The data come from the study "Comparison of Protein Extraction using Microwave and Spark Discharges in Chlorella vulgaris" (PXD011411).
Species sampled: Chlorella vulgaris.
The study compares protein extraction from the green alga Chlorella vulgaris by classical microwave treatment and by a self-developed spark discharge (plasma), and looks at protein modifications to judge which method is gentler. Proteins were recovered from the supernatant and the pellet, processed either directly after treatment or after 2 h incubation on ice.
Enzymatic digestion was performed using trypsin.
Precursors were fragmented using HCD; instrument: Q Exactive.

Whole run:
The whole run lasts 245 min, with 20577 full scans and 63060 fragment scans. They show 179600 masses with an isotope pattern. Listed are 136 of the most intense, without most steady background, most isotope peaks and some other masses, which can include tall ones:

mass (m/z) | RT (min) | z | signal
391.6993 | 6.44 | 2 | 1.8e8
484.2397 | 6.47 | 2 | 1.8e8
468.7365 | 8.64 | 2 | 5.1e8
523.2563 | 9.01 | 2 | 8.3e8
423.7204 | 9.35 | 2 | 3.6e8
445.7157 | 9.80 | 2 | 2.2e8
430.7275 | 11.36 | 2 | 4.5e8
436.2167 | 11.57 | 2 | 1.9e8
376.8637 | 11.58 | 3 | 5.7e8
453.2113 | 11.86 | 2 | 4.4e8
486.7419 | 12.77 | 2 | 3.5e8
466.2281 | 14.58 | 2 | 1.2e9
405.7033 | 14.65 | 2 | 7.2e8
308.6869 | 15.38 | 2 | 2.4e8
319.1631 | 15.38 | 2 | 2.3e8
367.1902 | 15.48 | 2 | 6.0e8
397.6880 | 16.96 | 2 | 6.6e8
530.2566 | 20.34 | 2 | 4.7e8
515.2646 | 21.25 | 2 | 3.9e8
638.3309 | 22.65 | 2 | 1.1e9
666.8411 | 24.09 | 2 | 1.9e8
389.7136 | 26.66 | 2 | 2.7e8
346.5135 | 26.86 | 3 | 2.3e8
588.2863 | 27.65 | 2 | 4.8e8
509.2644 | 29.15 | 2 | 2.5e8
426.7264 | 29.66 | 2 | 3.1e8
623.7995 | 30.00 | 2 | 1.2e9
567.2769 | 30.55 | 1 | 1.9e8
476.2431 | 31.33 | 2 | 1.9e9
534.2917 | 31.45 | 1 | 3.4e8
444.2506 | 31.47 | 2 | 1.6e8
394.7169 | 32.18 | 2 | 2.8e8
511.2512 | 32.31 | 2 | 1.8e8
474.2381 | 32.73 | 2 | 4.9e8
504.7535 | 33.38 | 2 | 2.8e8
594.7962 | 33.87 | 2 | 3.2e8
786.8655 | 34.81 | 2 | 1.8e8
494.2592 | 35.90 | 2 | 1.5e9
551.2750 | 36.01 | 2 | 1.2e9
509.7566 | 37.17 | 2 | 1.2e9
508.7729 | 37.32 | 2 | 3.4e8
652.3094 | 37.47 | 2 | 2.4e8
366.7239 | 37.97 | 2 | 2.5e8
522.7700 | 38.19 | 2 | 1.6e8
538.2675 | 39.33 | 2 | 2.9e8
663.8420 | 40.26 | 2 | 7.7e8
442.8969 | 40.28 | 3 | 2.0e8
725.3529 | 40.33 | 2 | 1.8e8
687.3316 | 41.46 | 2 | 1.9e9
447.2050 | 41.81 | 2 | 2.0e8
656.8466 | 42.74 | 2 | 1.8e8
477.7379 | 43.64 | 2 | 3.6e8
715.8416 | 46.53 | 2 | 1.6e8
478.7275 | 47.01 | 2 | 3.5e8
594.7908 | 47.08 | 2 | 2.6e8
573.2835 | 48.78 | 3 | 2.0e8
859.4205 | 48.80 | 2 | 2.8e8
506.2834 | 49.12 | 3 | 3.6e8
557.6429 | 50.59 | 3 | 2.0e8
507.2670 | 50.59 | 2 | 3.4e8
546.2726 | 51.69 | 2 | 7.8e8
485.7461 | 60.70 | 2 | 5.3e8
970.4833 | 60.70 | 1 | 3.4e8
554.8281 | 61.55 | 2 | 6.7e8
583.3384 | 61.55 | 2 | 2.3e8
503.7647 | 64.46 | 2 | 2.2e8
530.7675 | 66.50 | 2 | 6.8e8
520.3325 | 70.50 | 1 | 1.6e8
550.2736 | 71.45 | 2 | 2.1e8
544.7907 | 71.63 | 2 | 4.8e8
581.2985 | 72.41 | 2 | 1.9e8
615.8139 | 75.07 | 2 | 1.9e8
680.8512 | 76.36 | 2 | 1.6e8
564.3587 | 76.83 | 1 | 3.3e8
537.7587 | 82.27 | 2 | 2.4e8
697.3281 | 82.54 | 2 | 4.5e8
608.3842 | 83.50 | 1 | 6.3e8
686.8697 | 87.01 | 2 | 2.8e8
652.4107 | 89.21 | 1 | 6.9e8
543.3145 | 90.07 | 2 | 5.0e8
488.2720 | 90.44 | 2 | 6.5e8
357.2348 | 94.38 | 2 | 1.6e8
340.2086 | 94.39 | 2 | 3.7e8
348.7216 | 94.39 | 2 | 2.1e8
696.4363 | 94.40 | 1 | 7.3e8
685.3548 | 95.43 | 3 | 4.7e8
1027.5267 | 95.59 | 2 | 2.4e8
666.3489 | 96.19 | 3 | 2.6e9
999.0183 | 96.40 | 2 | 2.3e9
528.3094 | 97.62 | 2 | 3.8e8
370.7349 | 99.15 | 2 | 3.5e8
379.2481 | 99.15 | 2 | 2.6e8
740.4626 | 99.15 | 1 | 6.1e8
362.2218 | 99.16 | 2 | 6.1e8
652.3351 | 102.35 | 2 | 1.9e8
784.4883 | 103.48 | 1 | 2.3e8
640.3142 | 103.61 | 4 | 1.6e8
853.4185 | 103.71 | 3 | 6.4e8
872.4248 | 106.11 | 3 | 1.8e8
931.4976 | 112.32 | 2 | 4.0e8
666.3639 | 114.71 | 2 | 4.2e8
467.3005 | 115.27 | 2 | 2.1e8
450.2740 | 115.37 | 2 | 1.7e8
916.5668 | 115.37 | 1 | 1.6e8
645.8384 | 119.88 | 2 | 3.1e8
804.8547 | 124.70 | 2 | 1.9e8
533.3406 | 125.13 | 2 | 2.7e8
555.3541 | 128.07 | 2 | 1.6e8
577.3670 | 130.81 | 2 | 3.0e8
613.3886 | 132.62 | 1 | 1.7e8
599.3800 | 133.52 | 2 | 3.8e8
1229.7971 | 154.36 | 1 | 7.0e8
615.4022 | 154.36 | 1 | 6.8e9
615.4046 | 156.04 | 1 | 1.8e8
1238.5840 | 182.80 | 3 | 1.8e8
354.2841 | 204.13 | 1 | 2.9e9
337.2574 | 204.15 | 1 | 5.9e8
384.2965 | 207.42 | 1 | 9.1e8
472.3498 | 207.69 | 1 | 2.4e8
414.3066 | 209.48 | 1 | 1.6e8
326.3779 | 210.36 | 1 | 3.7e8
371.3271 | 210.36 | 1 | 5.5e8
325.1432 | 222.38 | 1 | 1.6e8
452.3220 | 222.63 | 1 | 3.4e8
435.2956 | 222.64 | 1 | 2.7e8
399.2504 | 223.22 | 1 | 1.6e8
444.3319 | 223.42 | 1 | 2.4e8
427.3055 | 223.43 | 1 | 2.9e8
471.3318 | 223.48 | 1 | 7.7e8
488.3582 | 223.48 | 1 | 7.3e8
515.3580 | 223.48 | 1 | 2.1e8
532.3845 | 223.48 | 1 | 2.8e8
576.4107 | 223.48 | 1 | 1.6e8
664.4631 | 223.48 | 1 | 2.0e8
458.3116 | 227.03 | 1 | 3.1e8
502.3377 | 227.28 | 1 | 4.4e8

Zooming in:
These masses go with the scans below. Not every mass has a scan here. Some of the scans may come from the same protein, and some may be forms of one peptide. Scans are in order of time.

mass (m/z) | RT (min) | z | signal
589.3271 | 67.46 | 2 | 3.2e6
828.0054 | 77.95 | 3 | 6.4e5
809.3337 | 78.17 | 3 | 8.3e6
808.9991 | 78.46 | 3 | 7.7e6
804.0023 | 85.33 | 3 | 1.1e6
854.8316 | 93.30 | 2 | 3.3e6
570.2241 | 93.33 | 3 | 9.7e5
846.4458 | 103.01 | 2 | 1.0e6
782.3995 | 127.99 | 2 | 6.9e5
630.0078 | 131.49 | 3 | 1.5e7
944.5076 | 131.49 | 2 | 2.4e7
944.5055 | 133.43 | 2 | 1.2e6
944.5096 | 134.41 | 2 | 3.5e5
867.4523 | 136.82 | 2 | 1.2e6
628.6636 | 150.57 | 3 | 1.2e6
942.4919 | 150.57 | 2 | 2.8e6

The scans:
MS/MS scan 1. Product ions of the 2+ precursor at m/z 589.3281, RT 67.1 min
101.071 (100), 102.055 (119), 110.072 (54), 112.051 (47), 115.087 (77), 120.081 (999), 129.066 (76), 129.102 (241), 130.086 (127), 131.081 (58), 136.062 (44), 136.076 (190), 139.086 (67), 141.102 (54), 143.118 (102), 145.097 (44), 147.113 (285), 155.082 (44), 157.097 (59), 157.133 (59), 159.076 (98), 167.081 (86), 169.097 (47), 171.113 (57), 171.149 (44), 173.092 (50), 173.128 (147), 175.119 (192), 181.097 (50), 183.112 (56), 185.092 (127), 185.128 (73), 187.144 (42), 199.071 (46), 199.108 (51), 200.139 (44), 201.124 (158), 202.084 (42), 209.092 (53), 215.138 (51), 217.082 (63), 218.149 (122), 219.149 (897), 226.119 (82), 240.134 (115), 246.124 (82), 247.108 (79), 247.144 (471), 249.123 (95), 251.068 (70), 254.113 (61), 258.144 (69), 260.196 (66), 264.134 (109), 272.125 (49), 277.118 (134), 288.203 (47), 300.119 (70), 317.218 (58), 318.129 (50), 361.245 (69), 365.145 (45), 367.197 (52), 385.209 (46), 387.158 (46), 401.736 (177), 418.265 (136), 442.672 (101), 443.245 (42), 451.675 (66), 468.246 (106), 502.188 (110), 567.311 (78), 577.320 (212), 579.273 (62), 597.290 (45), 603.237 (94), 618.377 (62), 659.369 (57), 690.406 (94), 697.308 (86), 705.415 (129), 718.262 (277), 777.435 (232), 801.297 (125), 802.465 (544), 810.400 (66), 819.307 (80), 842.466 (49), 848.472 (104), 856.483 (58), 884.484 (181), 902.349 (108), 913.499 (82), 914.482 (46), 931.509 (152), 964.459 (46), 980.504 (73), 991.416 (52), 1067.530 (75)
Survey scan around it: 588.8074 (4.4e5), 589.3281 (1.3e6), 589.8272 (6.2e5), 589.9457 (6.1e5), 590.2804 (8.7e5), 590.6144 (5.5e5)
Rank 1: VFEPSSLTVAK, 0.99
Matched peaks: 102.055 [imm(E)] | 120.081 [imm(F)] | 129.102 [y1-H2O] | 130.086 [y1-NH3] | 147.113 [y1] | 200.139 [y2-H2O] | 201.124 [y2-NH3] | 218.149 [y2] | 219.149 [a2] | 247.144 [b2] | 254.113 [internal PSS-H2O] | 272.125 [internal PSS] | 317.218 [y3] | 385.209 [internal PSSL] | 401.736 [y8++] | 418.265 [y4] | 618.377 [y6] | 705.415 [y7] | 802.465 [y8] | 913.499 [y9-H2O] | 914.482 [y9-NH3] | 931.509 [y9]

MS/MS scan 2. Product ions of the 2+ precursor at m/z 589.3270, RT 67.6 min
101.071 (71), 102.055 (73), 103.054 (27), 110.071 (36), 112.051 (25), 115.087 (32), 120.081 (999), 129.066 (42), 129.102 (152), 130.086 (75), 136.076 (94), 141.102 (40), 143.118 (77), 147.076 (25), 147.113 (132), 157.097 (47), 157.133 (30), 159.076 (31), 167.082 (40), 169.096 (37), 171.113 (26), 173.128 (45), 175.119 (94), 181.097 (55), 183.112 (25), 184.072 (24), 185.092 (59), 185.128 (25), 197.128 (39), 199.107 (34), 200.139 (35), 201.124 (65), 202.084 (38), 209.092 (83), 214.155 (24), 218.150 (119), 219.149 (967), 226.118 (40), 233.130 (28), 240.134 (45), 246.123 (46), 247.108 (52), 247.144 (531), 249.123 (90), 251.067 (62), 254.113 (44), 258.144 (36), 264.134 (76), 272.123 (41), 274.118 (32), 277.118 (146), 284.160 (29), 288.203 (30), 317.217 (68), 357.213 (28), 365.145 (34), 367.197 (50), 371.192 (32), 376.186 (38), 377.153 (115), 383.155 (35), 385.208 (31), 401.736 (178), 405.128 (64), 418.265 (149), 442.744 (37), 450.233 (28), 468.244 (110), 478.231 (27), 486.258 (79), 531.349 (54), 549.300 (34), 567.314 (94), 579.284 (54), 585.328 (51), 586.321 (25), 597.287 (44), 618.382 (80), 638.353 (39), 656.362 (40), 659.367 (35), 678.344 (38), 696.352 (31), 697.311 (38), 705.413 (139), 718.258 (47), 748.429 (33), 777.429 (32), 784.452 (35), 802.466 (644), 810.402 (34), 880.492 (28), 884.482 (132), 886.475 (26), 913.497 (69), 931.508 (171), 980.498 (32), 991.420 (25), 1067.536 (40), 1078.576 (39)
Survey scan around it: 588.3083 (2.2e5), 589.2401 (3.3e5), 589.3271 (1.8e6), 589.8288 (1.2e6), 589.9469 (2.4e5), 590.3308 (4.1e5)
Same precursor as scan 1. Shared peaks include scan 1's y2, y3, y4, y6, y7, y8, y8++ and y9.
Rank 1: VFEPSSLTVAK, 0.99
Matched peaks: 102.055 [imm(E)] | 120.081 [imm(F)] | 129.102 [y1-H2O] | 130.086 [y1-NH3] | 143.118 [internal VA-CO] | 147.113 [y1] | 157.097 [internal PS-CO] | 167.082 [internal PS-H2O] | 171.113 [internal VA] | 185.092 [internal PS] | 200.139 [y2-H2O] | 201.124 [y2-NH3] | 218.150 [y2] | 219.149 [a2] | 247.144 [b2] | 249.123 [internal FE-CO] | 254.113 [internal PSS-H2O] | 272.123 [internal PSS] | 277.118 [internal FE] | 317.217 [y3] | 376.186 [b3] | 385.208 [internal PSSL] | 401.736 [y8++] | 418.265 [y4] | 486.258 [internal PSSLT] | 531.349 [y5] | 618.382 [y6] | 705.413 [y7] | 784.452 [y8-H2O] | 802.466 [y8] | 913.497 [y9-H2O] | 931.508 [y9] | 1078.576 [y10]

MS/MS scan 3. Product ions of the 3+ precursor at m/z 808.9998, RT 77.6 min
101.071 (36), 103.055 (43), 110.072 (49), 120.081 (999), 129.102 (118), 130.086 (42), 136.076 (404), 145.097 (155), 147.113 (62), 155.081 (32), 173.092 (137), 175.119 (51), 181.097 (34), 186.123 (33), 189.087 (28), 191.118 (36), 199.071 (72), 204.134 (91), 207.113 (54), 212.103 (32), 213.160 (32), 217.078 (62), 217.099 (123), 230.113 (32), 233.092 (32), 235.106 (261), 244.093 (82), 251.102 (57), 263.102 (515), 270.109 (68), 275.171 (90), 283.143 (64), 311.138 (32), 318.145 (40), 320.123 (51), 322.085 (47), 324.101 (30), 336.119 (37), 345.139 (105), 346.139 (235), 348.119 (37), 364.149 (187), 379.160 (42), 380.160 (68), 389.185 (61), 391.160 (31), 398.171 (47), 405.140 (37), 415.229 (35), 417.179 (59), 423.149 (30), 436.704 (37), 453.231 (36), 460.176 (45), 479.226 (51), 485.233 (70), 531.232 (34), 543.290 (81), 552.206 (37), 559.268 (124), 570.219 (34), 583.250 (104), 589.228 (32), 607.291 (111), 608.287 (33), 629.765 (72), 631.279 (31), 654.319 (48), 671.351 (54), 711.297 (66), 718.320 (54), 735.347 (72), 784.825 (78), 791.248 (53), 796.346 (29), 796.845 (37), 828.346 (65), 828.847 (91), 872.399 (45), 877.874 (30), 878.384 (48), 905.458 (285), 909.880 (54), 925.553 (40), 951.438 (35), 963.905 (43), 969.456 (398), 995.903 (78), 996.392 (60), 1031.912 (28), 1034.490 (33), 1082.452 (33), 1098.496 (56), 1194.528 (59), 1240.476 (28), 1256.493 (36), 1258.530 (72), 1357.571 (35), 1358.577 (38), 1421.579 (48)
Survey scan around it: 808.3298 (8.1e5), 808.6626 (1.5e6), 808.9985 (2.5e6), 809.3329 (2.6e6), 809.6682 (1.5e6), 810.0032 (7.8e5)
Rank 1: FDTAGDYSFYC[Carbamidomethyl]EPHQGAGM[Oxidation]AGK, 0.99
Matched peaks: 101.071 [imm(Q)] | 110.072 [imm(H)] | 120.081 [imm(F)] | 129.102 [y1-H2O] | 130.086 [y1-NH3] | 136.076 [imm(Y)] | 145.097 [internal TA-CO] | 147.113 [y1] | 155.081 [internal TA-H2O] | 173.092 [internal TA] | 186.123 [y2-H2O] | 204.134 [y2] | 212.103 [internal TAG-H2O] | 230.113 [internal TAG] | 233.092 [internal YS-H2O] | 235.106 [a2] | 244.093 [internal AGD] | 251.102 [internal YS] | 263.102 [b2] | 275.171 [y3] | 283.143 [internal FY-CO] | 311.138 [internal FY] | 324.101 [internal YC[Carbamidomethyl]] | 336.119 [internal GDY] | 345.139 [internal DTAG] | 346.139 [b3-H2O] | 364.149 [b3] | 380.160 [internal YSF-H2O] | 398.171 [internal YSF] | 415.229 [y5-CH4SO] | 417.179 [b4-H2O] | 423.149 [internal GDYS] | 436.704 [y9++] | 453.231 [y10-CH4SO++] | 479.226 [y5] | 485.233 [y10++] | 543.290 [y7-CH4SO] | 589.228 [b6-H2O] | 607.291 [y7] | 629.765 [y12++] | 711.297 [y13++] | 718.320 [y8-NH3] | 735.347 [y8] | 784.825 [y14++] | 796.346 [y15-CH4SO++] | 796.845 [y15-CH4SO++ M+1] | 828.346 [y15++] | 828.847 [y15++ M+1] | 872.399 [y9] | 905.458 [y10-CH4SO] | 909.880 [y16++] | 963.905 [y18-CH4SO++] | 969.456 [y10] | 995.903 [y18++] | 1098.496 [y11] | 1194.528 [y12-CH4SO] | 1258.530 [y12] | 1421.579 [y13]

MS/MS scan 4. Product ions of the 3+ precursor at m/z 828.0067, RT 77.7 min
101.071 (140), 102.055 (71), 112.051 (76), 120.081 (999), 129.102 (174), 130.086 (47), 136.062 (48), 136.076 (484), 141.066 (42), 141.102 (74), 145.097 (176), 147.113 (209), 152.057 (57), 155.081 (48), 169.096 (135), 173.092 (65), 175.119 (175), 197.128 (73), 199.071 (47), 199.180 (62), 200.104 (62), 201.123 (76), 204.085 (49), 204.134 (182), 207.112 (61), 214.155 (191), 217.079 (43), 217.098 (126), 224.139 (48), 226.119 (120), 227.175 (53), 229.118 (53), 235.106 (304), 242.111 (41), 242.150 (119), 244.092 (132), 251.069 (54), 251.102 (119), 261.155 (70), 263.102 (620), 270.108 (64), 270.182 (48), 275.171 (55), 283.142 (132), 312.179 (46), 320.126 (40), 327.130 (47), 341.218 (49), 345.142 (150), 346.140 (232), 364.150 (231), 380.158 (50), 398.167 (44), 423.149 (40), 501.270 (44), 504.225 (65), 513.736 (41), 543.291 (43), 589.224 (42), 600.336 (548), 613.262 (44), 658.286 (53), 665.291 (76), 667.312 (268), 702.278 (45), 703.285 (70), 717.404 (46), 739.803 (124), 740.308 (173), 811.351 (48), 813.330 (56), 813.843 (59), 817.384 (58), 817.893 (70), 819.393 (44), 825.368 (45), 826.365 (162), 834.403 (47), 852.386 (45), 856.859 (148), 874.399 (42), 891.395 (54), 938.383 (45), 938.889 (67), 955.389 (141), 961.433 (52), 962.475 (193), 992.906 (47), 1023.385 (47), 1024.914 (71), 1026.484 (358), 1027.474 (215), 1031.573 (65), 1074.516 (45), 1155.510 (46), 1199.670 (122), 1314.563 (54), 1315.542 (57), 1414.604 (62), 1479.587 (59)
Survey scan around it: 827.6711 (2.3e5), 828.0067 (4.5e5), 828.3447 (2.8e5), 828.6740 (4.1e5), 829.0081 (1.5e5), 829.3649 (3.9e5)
Relative to scan 3, the neutral mass is about 57.02 Da heavier. The peaks in common include scan 3's b2, b3, y1, y2 and y3. Shifted by that mass, divided by the ion's charge: scan 3's y10 to 1026.484, y10++ to 513.736, y11 to 1155.510, y12 to 1315.542, y12++ to 658.286.
Rank 1: FDTAGDYSFYC[Carbamidomethyl]EPH[Carbamidomethyl]QGAGM[Oxidation]AGK, 0.65
Matched peaks: 101.071 [imm(Q)] | 102.055 [imm(E)] | 120.081 [imm(F)] | 129.102 [y1-H2O] | 130.086 [y1-NH3] | 136.076 [imm(Y)] | 147.113 [y1] | 204.134 [y2] | 235.106 [a2] | 244.092 [internal AGD] | 263.102 [b2] | 275.171 [y3] | 345.142 [internal DTAG] | 346.140 [b3-H2O] | 364.150 [b3] | 423.149 [internal GDYS] | 513.736 [y10++] | 543.291 [y7-CH4SO] | 589.224 [b6-H2O] | 658.286 [y12++] | 739.803 [y13++] | 740.308 [y13++ M+1] | 813.330 [y14++] | 856.859 [y15++] | 938.383 [b15++] | 938.889 [b15++ M+1] | 962.475 [y10-CH4SO] | 1026.484 [y10] | 1155.510 [y11] | 1315.542 [y12]

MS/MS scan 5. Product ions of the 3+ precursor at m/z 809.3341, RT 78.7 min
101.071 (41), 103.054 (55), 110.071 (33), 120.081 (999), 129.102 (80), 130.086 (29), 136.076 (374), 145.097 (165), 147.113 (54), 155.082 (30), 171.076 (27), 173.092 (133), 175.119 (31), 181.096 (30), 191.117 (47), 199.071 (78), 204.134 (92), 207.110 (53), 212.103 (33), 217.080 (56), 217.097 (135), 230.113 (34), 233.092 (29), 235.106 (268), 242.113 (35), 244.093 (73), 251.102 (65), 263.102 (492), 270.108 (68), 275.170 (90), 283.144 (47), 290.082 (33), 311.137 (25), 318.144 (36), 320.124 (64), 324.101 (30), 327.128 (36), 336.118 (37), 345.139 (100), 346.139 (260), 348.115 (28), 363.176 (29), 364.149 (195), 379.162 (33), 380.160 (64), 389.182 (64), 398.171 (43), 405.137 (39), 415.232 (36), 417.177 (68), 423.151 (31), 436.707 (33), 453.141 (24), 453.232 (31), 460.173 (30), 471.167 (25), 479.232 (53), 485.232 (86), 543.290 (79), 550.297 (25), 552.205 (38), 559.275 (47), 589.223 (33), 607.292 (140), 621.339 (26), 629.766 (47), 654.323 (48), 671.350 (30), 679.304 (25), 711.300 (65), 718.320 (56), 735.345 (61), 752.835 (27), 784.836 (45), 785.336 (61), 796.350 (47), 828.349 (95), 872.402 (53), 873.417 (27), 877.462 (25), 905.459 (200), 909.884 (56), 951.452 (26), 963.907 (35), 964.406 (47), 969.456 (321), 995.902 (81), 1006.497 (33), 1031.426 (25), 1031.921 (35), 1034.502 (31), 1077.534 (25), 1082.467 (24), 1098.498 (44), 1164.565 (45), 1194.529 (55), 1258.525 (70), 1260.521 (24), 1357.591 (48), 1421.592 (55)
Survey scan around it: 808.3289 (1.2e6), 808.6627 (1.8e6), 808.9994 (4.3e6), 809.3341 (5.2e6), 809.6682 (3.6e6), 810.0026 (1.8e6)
Rank 1: FDTAGDYSFYC[Carbamidomethyl]EPHQGAGM[Oxidation]AGK at M+1, 0.99
Matched peaks: 101.071 [imm(Q)] | 110.071 [imm(H)] | 120.081 [imm(F)] | 129.102 [y1-H2O] | 130.086 [y1-NH3] | 136.076 [imm(Y)] | 145.097 [internal TA-CO] | 147.113 [y1] | 155.082 [internal TA-H2O] | 173.092 [internal TA] | 199.071 [internal DT-H2O] | 204.134 [y2] | 212.103 [internal TAG-H2O] | 217.080 [internal DT] | 230.113 [internal TAG] | 233.092 [internal YS-H2O] | 235.106 [a2] | 244.093 [internal AGD] | 251.102 [internal YS] | 263.102 [b2] | 275.170 [y3] | 283.144 [internal FY-CO] | 290.082 [internal C[Carbamidomethyl]E] | 311.137 [internal FY] | 324.101 [internal YC[Carbamidomethyl]] | 336.118 [internal GDY] | 345.139 [internal DTAG] | 346.139 [b3-H2O] | 363.176 [internal PHQ] | 364.149 [b3] | 380.160 [internal YSF-H2O] | 398.171 [internal YSF] | 415.232 [y5-CH4SO] | 417.177 [b4-H2O] | 423.151 [internal GDYS] | 436.707 [y9++] | 453.141 [internal YC[Carbamidomethyl]E] | 453.232 [y10-CH4SO++] | 471.167 [internal FYC[Carbamidomethyl]] | 479.232 [y5] | 485.232 [y10++] | 543.290 [y7-CH4SO] | 589.223 [b6-H2O] | 607.292 [y7] | 629.766 [y12++] | 671.350 [y8-CH4SO] | 679.304 [y13-CH4SO++] | 711.300 [y13++] | 718.320 [y8-NH3] | 735.345 [y8] | 752.835 [y14-CH4SO++] | 784.836 [y14++] | 785.336 [y14++ M+1] | 796.350 [y15-CH4SO++] | 828.349 [y15++] | 872.402 [y9] | 905.459 [y10-CH4SO] | 909.884 [y16++] | 963.907 [y18-CH4SO++] | 964.406 [y18-CH4SO++ M+1] | 969.456 [y10] | 995.902 [y18++] | 1031.426 [y19++] | 1031.921 [y19++ M+1] | 1034.502 [y11-CH4SO] | 1098.498 [y11] | 1194.529 [y12-CH4SO] | 1258.525 [y12] | 1357.591 [y13-CH4SO] | 1421.592 [y13]

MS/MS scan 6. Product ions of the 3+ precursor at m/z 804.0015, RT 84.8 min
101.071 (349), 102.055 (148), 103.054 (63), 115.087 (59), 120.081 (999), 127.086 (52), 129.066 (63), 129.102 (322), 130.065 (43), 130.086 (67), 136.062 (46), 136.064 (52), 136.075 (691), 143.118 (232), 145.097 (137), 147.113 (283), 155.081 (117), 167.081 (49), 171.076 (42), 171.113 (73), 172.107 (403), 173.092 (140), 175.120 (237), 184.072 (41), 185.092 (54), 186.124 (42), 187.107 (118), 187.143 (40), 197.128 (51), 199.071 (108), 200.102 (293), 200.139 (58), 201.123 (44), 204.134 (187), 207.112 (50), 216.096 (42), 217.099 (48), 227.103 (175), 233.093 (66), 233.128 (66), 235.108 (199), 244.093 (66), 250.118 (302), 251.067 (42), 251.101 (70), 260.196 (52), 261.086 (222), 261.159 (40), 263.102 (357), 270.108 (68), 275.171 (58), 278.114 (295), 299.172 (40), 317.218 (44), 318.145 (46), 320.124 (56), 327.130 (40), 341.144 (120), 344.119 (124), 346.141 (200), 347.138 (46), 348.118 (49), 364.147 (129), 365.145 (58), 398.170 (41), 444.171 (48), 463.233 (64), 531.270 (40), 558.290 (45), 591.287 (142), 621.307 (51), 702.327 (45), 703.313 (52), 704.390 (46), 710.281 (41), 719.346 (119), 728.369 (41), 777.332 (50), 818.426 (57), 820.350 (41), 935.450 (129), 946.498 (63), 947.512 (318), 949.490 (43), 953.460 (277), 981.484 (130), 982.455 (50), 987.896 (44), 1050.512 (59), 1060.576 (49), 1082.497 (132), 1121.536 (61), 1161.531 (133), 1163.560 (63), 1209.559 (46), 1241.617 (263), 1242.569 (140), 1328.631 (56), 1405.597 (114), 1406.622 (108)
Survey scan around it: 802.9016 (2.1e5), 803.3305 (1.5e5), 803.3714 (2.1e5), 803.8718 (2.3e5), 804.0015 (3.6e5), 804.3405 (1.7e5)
Rank 1: FDTAGDYSFYC[Carbamidomethyl]EPHQGAGMAGK at M+1, 0.99
Matched peaks: 101.071 [imm(Q)] | 102.055 [imm(E)] | 120.081 [imm(F)] | 129.102 [y1-H2O] | 130.086 [y1-NH3] | 136.075 [imm(Y)] | 147.113 [y1] | 186.124 [y2-H2O] | 187.107 [y2-NH3] | 204.134 [y2] | 235.108 [a2] | 244.093 [internal AGD] | 263.102 [b2] | 275.171 [y3] | 346.141 [b3-H2O] | 364.147 [b3] | 398.170 [internal YSF] | 463.233 [y5] | 591.287 [y7] | 702.327 [y8-NH3] | 703.313 [y13++] | 719.346 [y8] | 820.350 [y15++] | 953.460 [y10] | 987.896 [y18++] | 1082.497 [y11] | 1405.597 [y13]

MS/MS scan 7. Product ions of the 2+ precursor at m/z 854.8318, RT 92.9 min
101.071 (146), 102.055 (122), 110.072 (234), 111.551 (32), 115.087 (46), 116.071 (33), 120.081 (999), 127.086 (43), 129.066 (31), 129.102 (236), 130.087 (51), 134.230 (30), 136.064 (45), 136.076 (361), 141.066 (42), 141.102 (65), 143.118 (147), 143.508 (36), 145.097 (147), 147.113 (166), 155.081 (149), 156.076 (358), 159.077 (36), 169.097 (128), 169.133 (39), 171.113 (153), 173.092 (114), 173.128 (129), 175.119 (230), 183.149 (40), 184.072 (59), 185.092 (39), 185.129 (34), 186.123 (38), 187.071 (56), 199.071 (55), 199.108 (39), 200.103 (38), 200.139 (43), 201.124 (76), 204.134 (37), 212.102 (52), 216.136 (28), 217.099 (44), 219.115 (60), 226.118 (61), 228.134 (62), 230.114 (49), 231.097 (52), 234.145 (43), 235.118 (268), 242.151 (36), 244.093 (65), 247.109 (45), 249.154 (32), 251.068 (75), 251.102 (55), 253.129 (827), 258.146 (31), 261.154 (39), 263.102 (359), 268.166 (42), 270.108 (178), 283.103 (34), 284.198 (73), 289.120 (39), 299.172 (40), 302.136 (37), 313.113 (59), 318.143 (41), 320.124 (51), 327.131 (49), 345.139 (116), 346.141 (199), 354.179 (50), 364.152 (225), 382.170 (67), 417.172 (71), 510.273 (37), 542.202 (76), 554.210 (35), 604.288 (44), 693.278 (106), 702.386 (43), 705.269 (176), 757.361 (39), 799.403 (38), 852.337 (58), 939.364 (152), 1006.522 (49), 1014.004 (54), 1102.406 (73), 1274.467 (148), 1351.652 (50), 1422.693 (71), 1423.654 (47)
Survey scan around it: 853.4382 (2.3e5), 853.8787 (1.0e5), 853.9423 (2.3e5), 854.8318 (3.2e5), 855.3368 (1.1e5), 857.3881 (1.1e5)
Relative to scan 3, the neutral mass is about 716.33 Da lighter. Shared peaks include that scan's b2 and b3. Shifted by that mass: that scan's y10 to 253.129 (y2 here), y11 to 382.170 (y3 here), y12 to 542.202 (y4 here).
Rank 1: FDTAGDYSFYC[Carbamidomethyl]EPH, 0.99
Matched peaks: 101.071 [internal AG-CO] | 102.055 [imm(E)] | 110.072 [imm(H)] | 120.081 [imm(F)] | 129.066 [internal AG] | 136.076 [imm(Y)] | 145.097 [internal TA-CO] | 155.081 [internal TA-H2O] | 156.076 [y1] | 173.092 [internal TA] | 212.102 [internal TAG-H2O] | 230.114 [internal TAG] | 235.118 [y2-H2O] | 244.093 [internal AGD] | 251.102 [internal YS] | 253.129 [y2] | 263.102 [b2] | 345.139 [internal DTAG] | 346.141 [b3-H2O] | 364.152 [b3] | 382.170 [y3] | 417.172 [b4-H2O] | 542.202 [y4] | 705.269 [y5] | 852.337 [y6] | 939.364 [y7] | 1274.467 [y10]

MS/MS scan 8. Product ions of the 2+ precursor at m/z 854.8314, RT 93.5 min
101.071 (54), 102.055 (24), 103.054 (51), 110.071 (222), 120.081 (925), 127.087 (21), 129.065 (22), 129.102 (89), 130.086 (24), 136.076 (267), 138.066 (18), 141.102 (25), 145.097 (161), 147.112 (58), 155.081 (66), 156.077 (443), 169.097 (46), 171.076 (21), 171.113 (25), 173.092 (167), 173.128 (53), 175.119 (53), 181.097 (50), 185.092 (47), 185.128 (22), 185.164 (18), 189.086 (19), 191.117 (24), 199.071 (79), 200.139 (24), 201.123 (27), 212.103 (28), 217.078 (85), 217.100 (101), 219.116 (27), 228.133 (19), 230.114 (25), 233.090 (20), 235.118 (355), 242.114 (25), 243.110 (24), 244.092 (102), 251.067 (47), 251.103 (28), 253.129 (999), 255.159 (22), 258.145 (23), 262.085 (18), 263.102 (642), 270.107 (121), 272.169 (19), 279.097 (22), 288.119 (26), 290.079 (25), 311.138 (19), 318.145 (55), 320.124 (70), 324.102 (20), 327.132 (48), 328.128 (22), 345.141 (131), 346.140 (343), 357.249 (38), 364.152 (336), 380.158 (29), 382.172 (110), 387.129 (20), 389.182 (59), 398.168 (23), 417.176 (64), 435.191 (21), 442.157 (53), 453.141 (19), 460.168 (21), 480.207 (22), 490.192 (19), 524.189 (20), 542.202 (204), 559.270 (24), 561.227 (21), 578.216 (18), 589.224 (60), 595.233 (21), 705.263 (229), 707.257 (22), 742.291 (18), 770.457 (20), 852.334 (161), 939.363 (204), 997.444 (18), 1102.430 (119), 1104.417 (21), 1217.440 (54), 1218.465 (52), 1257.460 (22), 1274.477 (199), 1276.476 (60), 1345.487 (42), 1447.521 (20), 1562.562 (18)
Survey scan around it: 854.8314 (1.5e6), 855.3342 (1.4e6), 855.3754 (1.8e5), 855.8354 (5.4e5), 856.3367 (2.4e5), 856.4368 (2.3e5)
The same precursor as scan 7. Shared peaks include scan 7's y1, y2, y3, y4, y5, y6, y7 and y10.
Rank 1: FDTAGDYSFYC[Carbamidomethyl]EPH, 0.99
Matched peaks: 101.071 [internal AG-CO] | 102.055 [imm(E)] | 110.071 [imm(H)] | 120.081 [imm(F)] | 129.065 [internal AG] | 136.076 [imm(Y)] | 138.066 [y1-H2O] | 145.097 [internal TA-CO] | 155.081 [internal TA-H2O] | 156.077 [y1] | 173.092 [internal TA] | 212.103 [internal TAG-H2O] | 230.114 [internal TAG] | 233.090 [internal YS-H2O] | 235.118 [y2-H2O] | 244.092 [internal AGD] | 251.103 [internal YS] | 253.129 [y2] | 262.085 [internal C[Carbamidomethyl]E-CO] | 263.102 [b2] | 270.107 [internal DTA-H2O] | 279.097 [internal DY] | 288.119 [internal DTA] | 290.079 [internal C[Carbamidomethyl]E] | 311.138 [internal FY] | 324.102 [internal YC[Carbamidomethyl]] | 345.141 [internal DTAG] | 346.140 [b3-H2O] | 364.152 [b3] | 380.158 [internal YSF-H2O] | 382.172 [y3] | 398.168 [internal YSF] | 417.176 [b4-H2O] | 435.191 [b4] | 453.141 [internal YC[Carbamidomethyl]E] | 524.189 [y4-H2O] | 542.202 [y4] | 589.224 [b6-H2O] | 705.263 [y5] | 852.334 [y6] | 939.363 [y7] | 1102.430 [y8] | 1274.477 [y10]

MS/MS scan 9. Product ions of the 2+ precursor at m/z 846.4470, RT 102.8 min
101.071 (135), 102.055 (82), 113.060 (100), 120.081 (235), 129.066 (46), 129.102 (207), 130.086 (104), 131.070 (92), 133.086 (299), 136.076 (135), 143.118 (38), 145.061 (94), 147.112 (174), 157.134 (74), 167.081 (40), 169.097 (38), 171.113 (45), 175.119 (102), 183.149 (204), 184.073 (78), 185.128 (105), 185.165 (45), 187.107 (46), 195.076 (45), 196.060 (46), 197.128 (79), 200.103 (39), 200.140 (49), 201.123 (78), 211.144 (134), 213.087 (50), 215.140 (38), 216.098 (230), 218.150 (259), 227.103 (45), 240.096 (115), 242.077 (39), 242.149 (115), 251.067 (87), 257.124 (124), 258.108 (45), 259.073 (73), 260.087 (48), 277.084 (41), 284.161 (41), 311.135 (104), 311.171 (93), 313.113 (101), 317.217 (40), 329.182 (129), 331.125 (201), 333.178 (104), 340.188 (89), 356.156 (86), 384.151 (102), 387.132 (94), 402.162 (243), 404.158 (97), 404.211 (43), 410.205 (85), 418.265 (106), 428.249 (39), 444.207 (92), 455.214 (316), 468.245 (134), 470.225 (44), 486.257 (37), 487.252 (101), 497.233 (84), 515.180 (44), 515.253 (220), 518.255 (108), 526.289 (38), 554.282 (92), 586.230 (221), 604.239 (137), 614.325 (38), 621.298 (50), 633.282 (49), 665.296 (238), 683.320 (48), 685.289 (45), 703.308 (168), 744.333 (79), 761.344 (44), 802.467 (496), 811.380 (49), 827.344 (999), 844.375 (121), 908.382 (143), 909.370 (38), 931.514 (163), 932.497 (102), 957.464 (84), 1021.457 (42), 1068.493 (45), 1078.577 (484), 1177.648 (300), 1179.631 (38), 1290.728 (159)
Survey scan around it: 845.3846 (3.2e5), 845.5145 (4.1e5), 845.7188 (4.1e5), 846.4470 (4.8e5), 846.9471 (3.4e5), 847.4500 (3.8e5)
Relative to scan 1, the neutral mass is about 514.24 Da heavier. Recurring here: scan 1's y1, y2, y3, y4, y8 and y9.
Rank 1: ADSGALVFEPSSLTVAK, 0.99
Matched peaks: 102.055 [imm(E)] | 120.081 [imm(F)] | 129.102 [y1-H2O] | 130.086 [y1-NH3] | 147.112 [y1] | 200.140 [y2-H2O] | 201.123 [y2-NH3] | 216.098 [internal SGA] | 218.150 [y2] | 242.077 [internal DSG-H2O] | 242.149 [internal GAL] | 260.087 [internal DSG] | 313.113 [b4-H2O] | 317.217 [y3] | 329.182 [internal SGAL] | 331.125 [b4] | 384.151 [b5-H2O] | 402.162 [b5] | 418.265 [y4] | 486.257 [internal PSSLT] | 487.252 [a6] | 497.233 [b6-H2O] | 515.253 [b6] | 802.467 [y8] | 931.514 [y9] | 1078.577 [y10] | 1177.648 [y11] | 1290.728 [y12]

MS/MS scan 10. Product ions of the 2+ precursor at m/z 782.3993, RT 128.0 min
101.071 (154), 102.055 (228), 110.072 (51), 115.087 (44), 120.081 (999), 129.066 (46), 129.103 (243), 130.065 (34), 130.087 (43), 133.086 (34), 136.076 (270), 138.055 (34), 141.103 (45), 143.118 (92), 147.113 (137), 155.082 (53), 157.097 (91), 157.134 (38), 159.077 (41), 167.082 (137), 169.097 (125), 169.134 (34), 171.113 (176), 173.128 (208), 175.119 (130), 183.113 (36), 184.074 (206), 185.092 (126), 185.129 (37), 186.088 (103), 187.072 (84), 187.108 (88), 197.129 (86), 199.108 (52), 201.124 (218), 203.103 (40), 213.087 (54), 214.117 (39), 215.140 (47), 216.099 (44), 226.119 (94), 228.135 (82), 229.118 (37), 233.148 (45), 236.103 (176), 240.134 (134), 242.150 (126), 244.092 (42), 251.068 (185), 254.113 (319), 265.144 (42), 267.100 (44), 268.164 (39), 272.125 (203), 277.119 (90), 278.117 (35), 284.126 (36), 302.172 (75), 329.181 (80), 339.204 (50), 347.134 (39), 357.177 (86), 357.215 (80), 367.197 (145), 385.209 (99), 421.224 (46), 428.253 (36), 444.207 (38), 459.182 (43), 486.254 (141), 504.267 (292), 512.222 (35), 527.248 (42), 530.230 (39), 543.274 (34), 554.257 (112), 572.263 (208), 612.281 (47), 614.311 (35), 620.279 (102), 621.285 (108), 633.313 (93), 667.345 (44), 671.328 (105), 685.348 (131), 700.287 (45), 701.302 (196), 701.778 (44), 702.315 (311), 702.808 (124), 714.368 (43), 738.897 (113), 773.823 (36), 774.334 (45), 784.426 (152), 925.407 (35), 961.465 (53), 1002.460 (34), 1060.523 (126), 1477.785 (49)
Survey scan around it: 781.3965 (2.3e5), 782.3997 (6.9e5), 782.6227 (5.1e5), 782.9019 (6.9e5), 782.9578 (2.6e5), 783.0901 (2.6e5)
Rank 1: LGADSGALVFEPSSLT, 0.99
Matched peaks: 102.055 [y1-H2O] | 120.081 [imm(F)] | 143.118 [a2] | 171.113 [b2] | 215.140 [y2-H2O] | 216.099 [internal SGA] | 233.148 [y2] | 242.150 [b3] | 244.092 [internal GAD] | 254.113 [internal PSS-H2O] | 272.125 [internal PSS] | 302.172 [y3-H2O] | 329.181 [a4] | 357.177 [b4] | 385.209 [internal PSSL] | 444.207 [b5] | 486.254 [y5-H2O] | 504.267 [y5] | 554.257 [b7-H2O] | 572.263 [b7] | 633.313 [y6] | 667.345 [b8-H2O] | 685.348 [b8] | 784.426 [b9] | 1060.523 [b11]

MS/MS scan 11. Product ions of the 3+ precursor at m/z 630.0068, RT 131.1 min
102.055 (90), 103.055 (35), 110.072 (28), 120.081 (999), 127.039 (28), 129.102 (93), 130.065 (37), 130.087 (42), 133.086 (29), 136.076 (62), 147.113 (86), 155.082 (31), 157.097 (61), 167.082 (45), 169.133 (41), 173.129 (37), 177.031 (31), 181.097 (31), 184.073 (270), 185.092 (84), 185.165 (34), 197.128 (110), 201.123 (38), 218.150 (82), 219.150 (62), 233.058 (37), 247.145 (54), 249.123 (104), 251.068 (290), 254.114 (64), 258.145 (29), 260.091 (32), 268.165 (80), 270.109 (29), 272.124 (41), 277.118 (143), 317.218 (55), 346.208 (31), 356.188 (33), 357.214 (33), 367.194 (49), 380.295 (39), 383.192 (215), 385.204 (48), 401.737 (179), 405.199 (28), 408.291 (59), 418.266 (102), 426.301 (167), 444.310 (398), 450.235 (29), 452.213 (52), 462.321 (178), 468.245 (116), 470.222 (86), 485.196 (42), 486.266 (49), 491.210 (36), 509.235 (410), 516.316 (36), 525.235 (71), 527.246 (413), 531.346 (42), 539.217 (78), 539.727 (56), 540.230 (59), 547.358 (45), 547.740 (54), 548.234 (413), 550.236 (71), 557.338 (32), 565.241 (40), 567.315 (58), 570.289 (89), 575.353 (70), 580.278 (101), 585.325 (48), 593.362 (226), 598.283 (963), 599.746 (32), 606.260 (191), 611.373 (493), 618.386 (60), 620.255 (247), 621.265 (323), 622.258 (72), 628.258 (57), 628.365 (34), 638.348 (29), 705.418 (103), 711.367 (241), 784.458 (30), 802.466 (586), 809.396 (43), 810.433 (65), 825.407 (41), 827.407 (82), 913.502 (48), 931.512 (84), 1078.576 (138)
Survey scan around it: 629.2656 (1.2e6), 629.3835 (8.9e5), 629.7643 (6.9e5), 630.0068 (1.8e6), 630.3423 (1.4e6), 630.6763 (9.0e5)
Compared with scan 9, the neutral mass is about 196.12 Da heavier. The peaks in common include scan 9's y1, y2, y3, y4, y8, y9 and y10. Moved by the same mass: that scan's b4 to 527.246 (b6 here), b5 to 598.283 (b7 here), b6 to 711.367 (b8 here).
Rank 1: [Delta:H(2)C(2)]-LGADSGALVFEPSSLTVAK, 0.90
Matched peaks: 102.055 [imm(E)] | 120.081 [imm(F)] | 129.102 [y1-H2O] | 130.087 [y1-NH3] | 147.113 [y1] | 157.097 [internal PS-CO] | 167.082 [internal PS-H2O] | 169.133 [a2] | 185.092 [internal PS] | 197.128 [b2] | 201.123 [y2-NH3] | 218.150 [y2] | 219.150 [internal VF-CO] | 247.145 [internal VF] | 249.123 [internal FE-CO] | 254.114 [internal PSS-H2O] | 268.165 [b3] | 272.124 [internal PSS] | 277.118 [internal FE] | 317.218 [y3] | 383.192 [b4] | 401.737 [y8++] | 418.266 [y4] | 452.213 [b5-H2O] | 470.222 [b5] | 509.235 [b6-H2O] | 527.246 [b6] | 531.346 [y5] | 570.289 [a7] | 580.278 [b7-H2O] | 585.325 [internal PSSLTV] | 598.283 [b7] | 618.386 [y6] | 705.418 [y7] | 711.367 [b8] | 784.458 [y8-H2O] | 802.466 [y8] | 810.433 [b9] | 913.502 [y9-H2O] | 931.512 [y9] | 1078.576 [y10]

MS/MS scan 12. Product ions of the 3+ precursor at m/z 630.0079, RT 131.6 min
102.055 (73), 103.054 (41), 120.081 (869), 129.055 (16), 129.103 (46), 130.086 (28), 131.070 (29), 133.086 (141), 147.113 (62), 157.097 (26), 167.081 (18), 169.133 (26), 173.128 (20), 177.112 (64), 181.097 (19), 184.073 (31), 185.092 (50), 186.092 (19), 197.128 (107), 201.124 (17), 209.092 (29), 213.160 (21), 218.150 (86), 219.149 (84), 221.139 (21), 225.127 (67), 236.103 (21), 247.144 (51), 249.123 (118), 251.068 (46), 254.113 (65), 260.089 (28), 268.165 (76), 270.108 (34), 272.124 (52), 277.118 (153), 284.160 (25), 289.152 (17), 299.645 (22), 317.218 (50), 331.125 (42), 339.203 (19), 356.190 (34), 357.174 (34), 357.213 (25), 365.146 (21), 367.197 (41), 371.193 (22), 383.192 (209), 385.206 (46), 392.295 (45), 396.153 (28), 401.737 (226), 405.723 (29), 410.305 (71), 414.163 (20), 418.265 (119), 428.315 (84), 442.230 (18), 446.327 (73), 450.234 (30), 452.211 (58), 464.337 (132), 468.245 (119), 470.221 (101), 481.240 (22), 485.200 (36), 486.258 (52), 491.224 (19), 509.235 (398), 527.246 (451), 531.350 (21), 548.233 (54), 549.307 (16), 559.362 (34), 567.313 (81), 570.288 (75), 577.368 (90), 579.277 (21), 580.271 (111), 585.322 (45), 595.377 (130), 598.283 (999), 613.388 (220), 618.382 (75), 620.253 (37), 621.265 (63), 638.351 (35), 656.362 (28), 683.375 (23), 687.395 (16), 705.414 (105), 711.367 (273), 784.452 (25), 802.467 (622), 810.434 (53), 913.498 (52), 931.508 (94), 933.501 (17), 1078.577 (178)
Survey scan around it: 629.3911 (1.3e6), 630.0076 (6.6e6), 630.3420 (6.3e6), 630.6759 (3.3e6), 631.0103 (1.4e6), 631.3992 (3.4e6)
Same precursor as scan 11. Shared peaks include that scan's y4, y5, y6, y7, y8, y8++, y9 and y10.
Rank 1: [Delta:H(2)C(2)]-LGADSGALVFEPSSLTVAK, 0.90
Matched peaks: 102.055 [imm(E)] | 120.081 [imm(F)] | 129.103 [y1-H2O] | 130.086 [y1-NH3] | 147.113 [y1] | 157.097 [internal PS-CO] | 167.081 [internal PS-H2O] | 169.133 [a2] | 185.092 [internal PS] | 197.128 [b2] | 201.124 [y2-NH3] | 213.160 [internal LV] | 218.150 [y2] | 219.149 [internal VF-CO] | 247.144 [internal VF] | 249.123 [internal FE-CO] | 254.113 [internal PSS-H2O] | 260.089 [internal DSG] | 268.165 [b3] | 272.124 [internal PSS] | 277.118 [internal FE] | 317.218 [y3] | 331.125 [internal GADS] | 383.192 [b4] | 385.206 [internal PSSL] | 401.737 [y8++] | 418.265 [y4] | 442.230 [a5] | 452.211 [b5-H2O] | 470.221 [b5] | 486.258 [internal PSSLT] | 509.235 [b6-H2O] | 527.246 [b6] | 531.350 [y5] | 570.288 [a7] | 580.271 [b7-H2O] | 585.322 [internal PSSLTV] | 598.283 [b7] | 618.382 [y6] | 683.375 [a8] | 705.414 [y7] | 711.367 [b8] | 784.452 [y8-H2O] | 802.467 [y8] | 810.434 [b9] | 913.498 [y9-H2O] | 931.508 [y9] | 1078.577 [y10]

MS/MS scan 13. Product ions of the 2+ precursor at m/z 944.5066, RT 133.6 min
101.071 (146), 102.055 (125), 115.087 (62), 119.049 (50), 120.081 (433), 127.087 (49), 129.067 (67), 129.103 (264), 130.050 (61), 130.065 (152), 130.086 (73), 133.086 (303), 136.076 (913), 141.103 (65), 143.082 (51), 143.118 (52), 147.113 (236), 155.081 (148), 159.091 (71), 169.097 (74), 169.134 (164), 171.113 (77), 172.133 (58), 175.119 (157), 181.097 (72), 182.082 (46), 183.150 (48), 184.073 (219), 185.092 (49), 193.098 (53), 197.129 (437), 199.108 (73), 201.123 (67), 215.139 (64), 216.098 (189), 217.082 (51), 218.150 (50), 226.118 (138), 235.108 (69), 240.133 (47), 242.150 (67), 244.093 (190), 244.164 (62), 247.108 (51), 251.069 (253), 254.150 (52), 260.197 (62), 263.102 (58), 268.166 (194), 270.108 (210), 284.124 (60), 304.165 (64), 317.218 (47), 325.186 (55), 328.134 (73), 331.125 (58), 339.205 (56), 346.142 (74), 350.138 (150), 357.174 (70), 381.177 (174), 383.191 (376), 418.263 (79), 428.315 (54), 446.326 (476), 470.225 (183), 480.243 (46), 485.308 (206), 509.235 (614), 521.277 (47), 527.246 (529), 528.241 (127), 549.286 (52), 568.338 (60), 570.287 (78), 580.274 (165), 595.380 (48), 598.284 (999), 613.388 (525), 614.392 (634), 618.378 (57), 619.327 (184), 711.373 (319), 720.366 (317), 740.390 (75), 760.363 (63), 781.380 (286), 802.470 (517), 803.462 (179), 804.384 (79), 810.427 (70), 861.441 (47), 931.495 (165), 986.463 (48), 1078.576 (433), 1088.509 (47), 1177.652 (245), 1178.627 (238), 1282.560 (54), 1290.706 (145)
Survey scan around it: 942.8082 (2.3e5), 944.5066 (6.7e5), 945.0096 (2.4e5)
Same neutral mass as scan 11, at another charge, but 3 min later. The peaks in common include scan 11's y1, y2, y3, y4, y6, y8, y9 and y10.
Rank 1: [Delta:H(2)C(2)]-LGADSGALVFEPSSLTVAK, 0.90
Matched peaks: 101.071 [internal GA-CO] | 102.055 [imm(E)] | 120.081 [imm(F)] | 129.067 [internal GA] | 129.103 [y1-H2O] | 130.086 [y1-NH3] | 143.118 [internal VA-CO] | 147.113 [y1] | 169.134 [a2] | 171.113 [internal VA] | 185.092 [internal PS] | 197.129 [b2] | 201.123 [y2-NH3] | 215.139 [internal LT] | 216.098 [internal SGA] | 218.150 [y2] | 242.150 [internal GAL] | 244.093 [internal GAD] | 268.166 [b3] | 317.218 [y3] | 331.125 [internal GADS] | 383.191 [b4] | 418.263 [y4] | 470.225 [b5] | 509.235 [b6-H2O] | 527.246 [b6] | 570.287 [a7] | 580.274 [b7-H2O] | 598.284 [b7] | 618.378 [y6] | 711.373 [b8] | 802.470 [y8] | 810.427 [b9] | 931.495 [y9] | 1078.576 [y10] | 1177.652 [y11]

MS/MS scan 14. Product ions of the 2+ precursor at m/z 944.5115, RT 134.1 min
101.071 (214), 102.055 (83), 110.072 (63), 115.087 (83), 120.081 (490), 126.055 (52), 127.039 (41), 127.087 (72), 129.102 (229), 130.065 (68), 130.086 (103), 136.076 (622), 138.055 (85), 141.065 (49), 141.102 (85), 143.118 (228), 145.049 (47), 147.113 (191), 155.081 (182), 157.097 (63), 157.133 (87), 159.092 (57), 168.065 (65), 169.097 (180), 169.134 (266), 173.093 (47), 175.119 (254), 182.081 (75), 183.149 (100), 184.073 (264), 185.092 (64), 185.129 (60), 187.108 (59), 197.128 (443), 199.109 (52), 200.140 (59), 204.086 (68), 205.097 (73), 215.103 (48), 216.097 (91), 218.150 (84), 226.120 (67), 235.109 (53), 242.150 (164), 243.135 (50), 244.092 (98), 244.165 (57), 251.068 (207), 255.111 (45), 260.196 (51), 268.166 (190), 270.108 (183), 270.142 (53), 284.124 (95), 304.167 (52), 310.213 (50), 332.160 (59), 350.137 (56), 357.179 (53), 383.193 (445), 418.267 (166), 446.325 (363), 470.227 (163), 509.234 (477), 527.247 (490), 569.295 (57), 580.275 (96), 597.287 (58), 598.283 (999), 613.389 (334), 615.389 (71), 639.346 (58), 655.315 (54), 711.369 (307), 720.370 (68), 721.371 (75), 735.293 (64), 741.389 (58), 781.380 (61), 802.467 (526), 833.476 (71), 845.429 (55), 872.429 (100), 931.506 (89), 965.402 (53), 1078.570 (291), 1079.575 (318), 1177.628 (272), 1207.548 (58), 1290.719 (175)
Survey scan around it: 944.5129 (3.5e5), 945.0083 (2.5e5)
Same neutral mass as scan 12, in a different charge state, but 3 min later. The peaks in common include that scan's b7, b8, y1, y2, y4, y8, y9 and y10.
Rank 1: [Delta:H(2)C(2)]-LGADSGALVFEPSSLTVAK, 0.90
Matched peaks: 102.055 [imm(E)] | 120.081 [imm(F)] | 129.102 [y1-H2O] | 130.086 [y1-NH3] | 147.113 [y1] | 157.097 [internal PS-CO] | 157.133 [internal AL-CO] | 169.134 [a2] | 185.092 [internal PS] | 185.129 [internal AL] | 197.128 [b2] | 200.140 [y2-H2O] | 216.097 [internal SGA] | 218.150 [y2] | 242.150 [internal GAL] | 244.092 [internal GAD] | 268.166 [b3] | 383.193 [b4] | 418.267 [y4] | 470.227 [b5] | 509.234 [b6-H2O] | 527.247 [b6] | 580.275 [b7-H2O] | 598.283 [b7] | 711.369 [b8] | 802.467 [y8] | 931.506 [y9] | 1078.570 [y10] | 1079.575 [y10 M+1] | 1290.719 [y12]

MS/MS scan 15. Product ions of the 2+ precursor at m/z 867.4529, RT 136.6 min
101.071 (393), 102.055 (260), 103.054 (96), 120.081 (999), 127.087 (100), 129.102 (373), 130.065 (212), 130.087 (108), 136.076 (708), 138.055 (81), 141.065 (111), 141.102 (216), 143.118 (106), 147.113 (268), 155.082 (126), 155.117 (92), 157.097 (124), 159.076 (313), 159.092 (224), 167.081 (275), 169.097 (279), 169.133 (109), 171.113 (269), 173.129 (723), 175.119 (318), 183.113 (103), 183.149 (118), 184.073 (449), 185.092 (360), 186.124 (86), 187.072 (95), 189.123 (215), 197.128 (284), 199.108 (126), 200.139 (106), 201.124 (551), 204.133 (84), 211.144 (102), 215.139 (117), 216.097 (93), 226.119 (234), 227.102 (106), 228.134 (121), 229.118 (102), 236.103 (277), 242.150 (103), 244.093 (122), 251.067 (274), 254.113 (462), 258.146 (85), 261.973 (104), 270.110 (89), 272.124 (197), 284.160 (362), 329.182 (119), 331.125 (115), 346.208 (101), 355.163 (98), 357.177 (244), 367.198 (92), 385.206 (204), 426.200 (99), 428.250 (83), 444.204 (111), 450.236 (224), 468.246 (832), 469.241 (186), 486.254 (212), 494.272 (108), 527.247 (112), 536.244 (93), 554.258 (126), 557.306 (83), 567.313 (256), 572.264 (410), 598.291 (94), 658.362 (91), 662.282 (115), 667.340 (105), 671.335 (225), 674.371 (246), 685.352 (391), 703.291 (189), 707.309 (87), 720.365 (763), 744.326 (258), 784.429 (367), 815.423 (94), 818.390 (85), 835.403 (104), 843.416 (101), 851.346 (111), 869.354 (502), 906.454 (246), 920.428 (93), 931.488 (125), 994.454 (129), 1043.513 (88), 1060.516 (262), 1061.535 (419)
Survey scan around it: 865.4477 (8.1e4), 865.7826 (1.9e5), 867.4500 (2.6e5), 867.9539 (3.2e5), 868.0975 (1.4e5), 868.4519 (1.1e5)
Compared with scan 10, the neutral mass is about 170.11 Da heavier. The peaks in common include scan 10's b2, b3, b4, b5, b7 and b8. Moved by the same mass: scan 10's y5 to 674.371 (y7 here).
Rank 1: LGADSGALVFEPSSLTVA, 0.98
Matched peaks: 102.055 [imm(E)] | 120.081 [imm(F)] | 143.118 [a2] | 171.113 [b2] | 189.123 [y2] | 242.150 [b3] | 329.182 [a4] | 357.177 [b4] | 426.200 [b5-H2O] | 444.204 [b5] | 554.258 [b7-H2O] | 572.264 [b7] | 667.340 [b8-H2O] | 674.371 [y7] | 685.352 [b8] | 931.488 [b10]

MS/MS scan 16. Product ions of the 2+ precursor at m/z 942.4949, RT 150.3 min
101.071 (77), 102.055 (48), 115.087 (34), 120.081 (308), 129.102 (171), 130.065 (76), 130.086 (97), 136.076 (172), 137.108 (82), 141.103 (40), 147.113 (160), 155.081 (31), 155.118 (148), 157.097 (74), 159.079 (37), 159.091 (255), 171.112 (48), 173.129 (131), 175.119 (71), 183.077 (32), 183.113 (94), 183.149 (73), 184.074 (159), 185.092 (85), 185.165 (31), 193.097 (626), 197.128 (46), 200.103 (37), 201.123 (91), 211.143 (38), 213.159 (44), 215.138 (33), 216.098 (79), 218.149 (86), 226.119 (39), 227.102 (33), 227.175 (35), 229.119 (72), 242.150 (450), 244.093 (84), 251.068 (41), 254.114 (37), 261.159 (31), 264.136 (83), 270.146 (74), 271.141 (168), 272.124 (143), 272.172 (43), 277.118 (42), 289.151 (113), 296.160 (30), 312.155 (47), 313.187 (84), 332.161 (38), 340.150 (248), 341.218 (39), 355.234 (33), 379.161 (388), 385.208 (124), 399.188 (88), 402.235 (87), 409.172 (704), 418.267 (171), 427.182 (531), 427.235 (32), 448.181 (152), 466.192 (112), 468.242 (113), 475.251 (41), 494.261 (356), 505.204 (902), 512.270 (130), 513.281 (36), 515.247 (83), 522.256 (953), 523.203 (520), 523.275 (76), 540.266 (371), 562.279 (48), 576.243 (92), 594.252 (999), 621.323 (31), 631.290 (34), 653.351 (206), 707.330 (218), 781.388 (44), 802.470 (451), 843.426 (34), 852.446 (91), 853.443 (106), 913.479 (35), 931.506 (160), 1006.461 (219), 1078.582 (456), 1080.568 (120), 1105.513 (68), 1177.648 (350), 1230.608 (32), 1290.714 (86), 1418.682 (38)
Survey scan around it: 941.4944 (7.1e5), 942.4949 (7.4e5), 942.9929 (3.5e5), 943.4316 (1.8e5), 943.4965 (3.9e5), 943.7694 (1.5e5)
Relative to scan 11, this peptide measures about 4.02 Da lighter. Shared peaks include scan 11's y1, y2, y4, y8, y9 and y10. Moved by the same mass: that scan's b4 to 379.161, b5 to 466.192, b7 to 594.252, b8 to 707.330.
Rank 1: LGADSGALVFEPSSLTVAK, carrying a sodium ion in place of a proton (+21.982 Da) at an undetermined site, 0.90
Matched peaks: 102.055 [imm(E)] | 120.081 [imm(F)] | 129.102 [y1-H2O] | 130.086 [y1-NH3] | 147.113 [y1] | 157.097 [internal PS-CO] | 171.112 [b2] | 185.092 [internal PS] | 185.165 [internal LV-CO] | 197.128 [internal LT-H2O] | 201.123 [y2-NH3] | 213.159 [internal LV] | 215.138 [internal LT] | 216.098 [internal SGA] | 218.149 [y2] | 227.102 [internal EP] | 242.150 [b3] | 254.114 [internal PSS-H2O] | 272.124 [internal PSS] | 277.118 [internal FE] | 341.218 [internal GALV] | 379.161 [b4] | 385.208 [internal PSSL] | 418.267 [y4] | 448.181 [b5-H2O] | 466.192 [b5] | 505.204 [b6-H2O] | 523.203 [b6] | 576.243 [b7-H2O] | 594.252 [b7] | 707.330 [b8] | 802.470 [y8] | 931.506 [y9] | 1078.582 [y10] | 1177.648 [y11] | 1290.714 [y12]

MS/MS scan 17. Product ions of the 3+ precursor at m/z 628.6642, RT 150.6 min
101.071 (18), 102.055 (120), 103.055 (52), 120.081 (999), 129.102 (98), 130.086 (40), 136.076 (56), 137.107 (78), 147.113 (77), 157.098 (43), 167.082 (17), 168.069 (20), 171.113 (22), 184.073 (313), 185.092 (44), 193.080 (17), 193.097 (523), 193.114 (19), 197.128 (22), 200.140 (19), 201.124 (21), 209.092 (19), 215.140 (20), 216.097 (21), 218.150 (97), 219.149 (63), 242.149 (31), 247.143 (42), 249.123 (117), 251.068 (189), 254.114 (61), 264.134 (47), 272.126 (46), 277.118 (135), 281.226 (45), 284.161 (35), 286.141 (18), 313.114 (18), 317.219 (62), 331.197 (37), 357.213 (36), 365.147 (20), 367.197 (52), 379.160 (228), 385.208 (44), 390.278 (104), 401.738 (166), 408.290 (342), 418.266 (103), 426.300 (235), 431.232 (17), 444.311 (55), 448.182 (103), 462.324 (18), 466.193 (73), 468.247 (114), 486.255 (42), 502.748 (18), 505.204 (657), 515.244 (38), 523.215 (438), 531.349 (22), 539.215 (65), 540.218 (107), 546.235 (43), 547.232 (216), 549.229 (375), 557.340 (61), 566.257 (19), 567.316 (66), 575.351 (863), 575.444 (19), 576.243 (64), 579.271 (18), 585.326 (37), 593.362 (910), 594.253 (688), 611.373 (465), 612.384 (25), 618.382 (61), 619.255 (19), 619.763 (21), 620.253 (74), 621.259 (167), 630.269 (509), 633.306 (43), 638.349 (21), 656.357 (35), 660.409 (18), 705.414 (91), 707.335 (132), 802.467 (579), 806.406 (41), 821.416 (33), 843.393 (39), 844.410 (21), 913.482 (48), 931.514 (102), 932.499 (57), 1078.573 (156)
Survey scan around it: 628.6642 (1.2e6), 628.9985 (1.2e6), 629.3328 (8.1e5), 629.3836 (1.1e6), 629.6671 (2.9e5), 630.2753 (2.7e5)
The same neutral mass as scan 16, in a different charge state and at about the same time. The peaks in common include that scan's b7, b8, y1, y2, y4, y8, y9 and y10.
Rank 1: LGADSGALVFEPSSLTVAK, carrying a sodium ion in place of a proton (+21.982 Da) at an undetermined site, 0.90
Matched peaks: 102.055 [imm(E)] | 120.081 [imm(F)] | 129.102 [y1-H2O] | 130.086 [y1-NH3] | 147.113 [y1] | 171.113 [b2] | 200.140 [y2-H2O] | 201.124 [y2-NH3] | 216.097 [internal SGA] | 218.150 [y2] | 242.149 [b3] | 254.114 [internal PSS-H2O] | 272.126 [internal PSS] | 317.219 [y3] | 379.160 [b4] | 385.208 [internal PSSL] | 401.738 [y8++] | 418.266 [y4] | 448.182 [b5-H2O] | 466.193 [b5] | 486.255 [internal PSSLT] | 505.204 [b6-H2O] | 523.215 [b6] | 531.349 [y5] | 566.257 [a7] | 576.243 [b7-H2O] | 585.326 [internal PSSLTV] | 594.253 [b7] | 618.382 [y6] | 705.414 [y7] | 707.335 [b8] | 802.467 [y8] | 806.406 [b9] | 931.514 [y9] | 1078.573 [y10]

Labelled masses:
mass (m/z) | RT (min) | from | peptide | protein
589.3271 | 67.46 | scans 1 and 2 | VFEPSSLTVAK | Plastocyanin (A0A9D4YXS7)
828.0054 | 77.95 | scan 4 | FDTAGDYSFYC[Carbamidomethyl]EPH[Carbamidomethyl]QGAGM[Oxidation]AGK (uncertain) | Plastocyanin (A0A9D4YXS7), if the peptide is right
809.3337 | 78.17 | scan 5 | FDTAGDYSFYC[Carbamidomethyl]EPHQGAGM[Oxidation]AGK at M+1 | Plastocyanin (A0A9D4YXS7)
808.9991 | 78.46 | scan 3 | FDTAGDYSFYC[Carbamidomethyl]EPHQGAGM[Oxidation]AGK | Plastocyanin (A0A9D4YXS7)
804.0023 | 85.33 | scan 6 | FDTAGDYSFYC[Carbamidomethyl]EPHQGAGMAGK at M+1 | Plastocyanin (A0A9D4YXS7)
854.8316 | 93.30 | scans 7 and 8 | FDTAGDYSFYC[Carbamidomethyl]EPH | Plastocyanin (A0A9D4YXS7)
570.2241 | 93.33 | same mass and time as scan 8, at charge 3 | FDTAGDYSFYC[Carbamidomethyl]EPH | Plastocyanin (A0A9D4YXS7)
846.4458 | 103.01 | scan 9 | ADSGALVFEPSSLTVAK | Plastocyanin (A0A9D4YXS7)
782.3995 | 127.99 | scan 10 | LGADSGALVFEPSSLT | Plastocyanin (A0A9D4YXS7)
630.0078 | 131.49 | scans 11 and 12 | [Delta:H(2)C(2)]-LGADSGALVFEPSSLTVAK | Plastocyanin (A0A9D4YXS7)
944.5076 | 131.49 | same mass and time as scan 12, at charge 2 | [Delta:H(2)C(2)]-LGADSGALVFEPSSLTVAK | Plastocyanin (A0A9D4YXS7)
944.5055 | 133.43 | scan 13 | [Delta:H(2)C(2)]-LGADSGALVFEPSSLTVAK | Plastocyanin (A0A9D4YXS7)
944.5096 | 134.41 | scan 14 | [Delta:H(2)C(2)]-LGADSGALVFEPSSLTVAK | Plastocyanin (A0A9D4YXS7)
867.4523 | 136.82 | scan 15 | LGADSGALVFEPSSLTVA | Plastocyanin (A0A9D4YXS7)
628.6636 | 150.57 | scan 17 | LGADSGALVFEPSSLTVAK with a sodium ion in place of a proton (+21.982 Da); the site is not settled | Plastocyanin (A0A9D4YXS7)
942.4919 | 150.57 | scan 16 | LGADSGALVFEPSSLTVAK + a sodium ion in place of a proton (+21.982 Da) (site open) | Plastocyanin (A0A9D4YXS7)

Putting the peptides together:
- Scans 1, 2, 3, 5, 6, 7, 8, 9, 10, 11, 12, 13, 14, 15, 16 and 17: 7 peptides of Plastocyanin (D9Q98_004717, A0A9D4YXS7). These scans cover residues 55-73 and 122-143 of its 147 residues. Scan 4 may belong here too.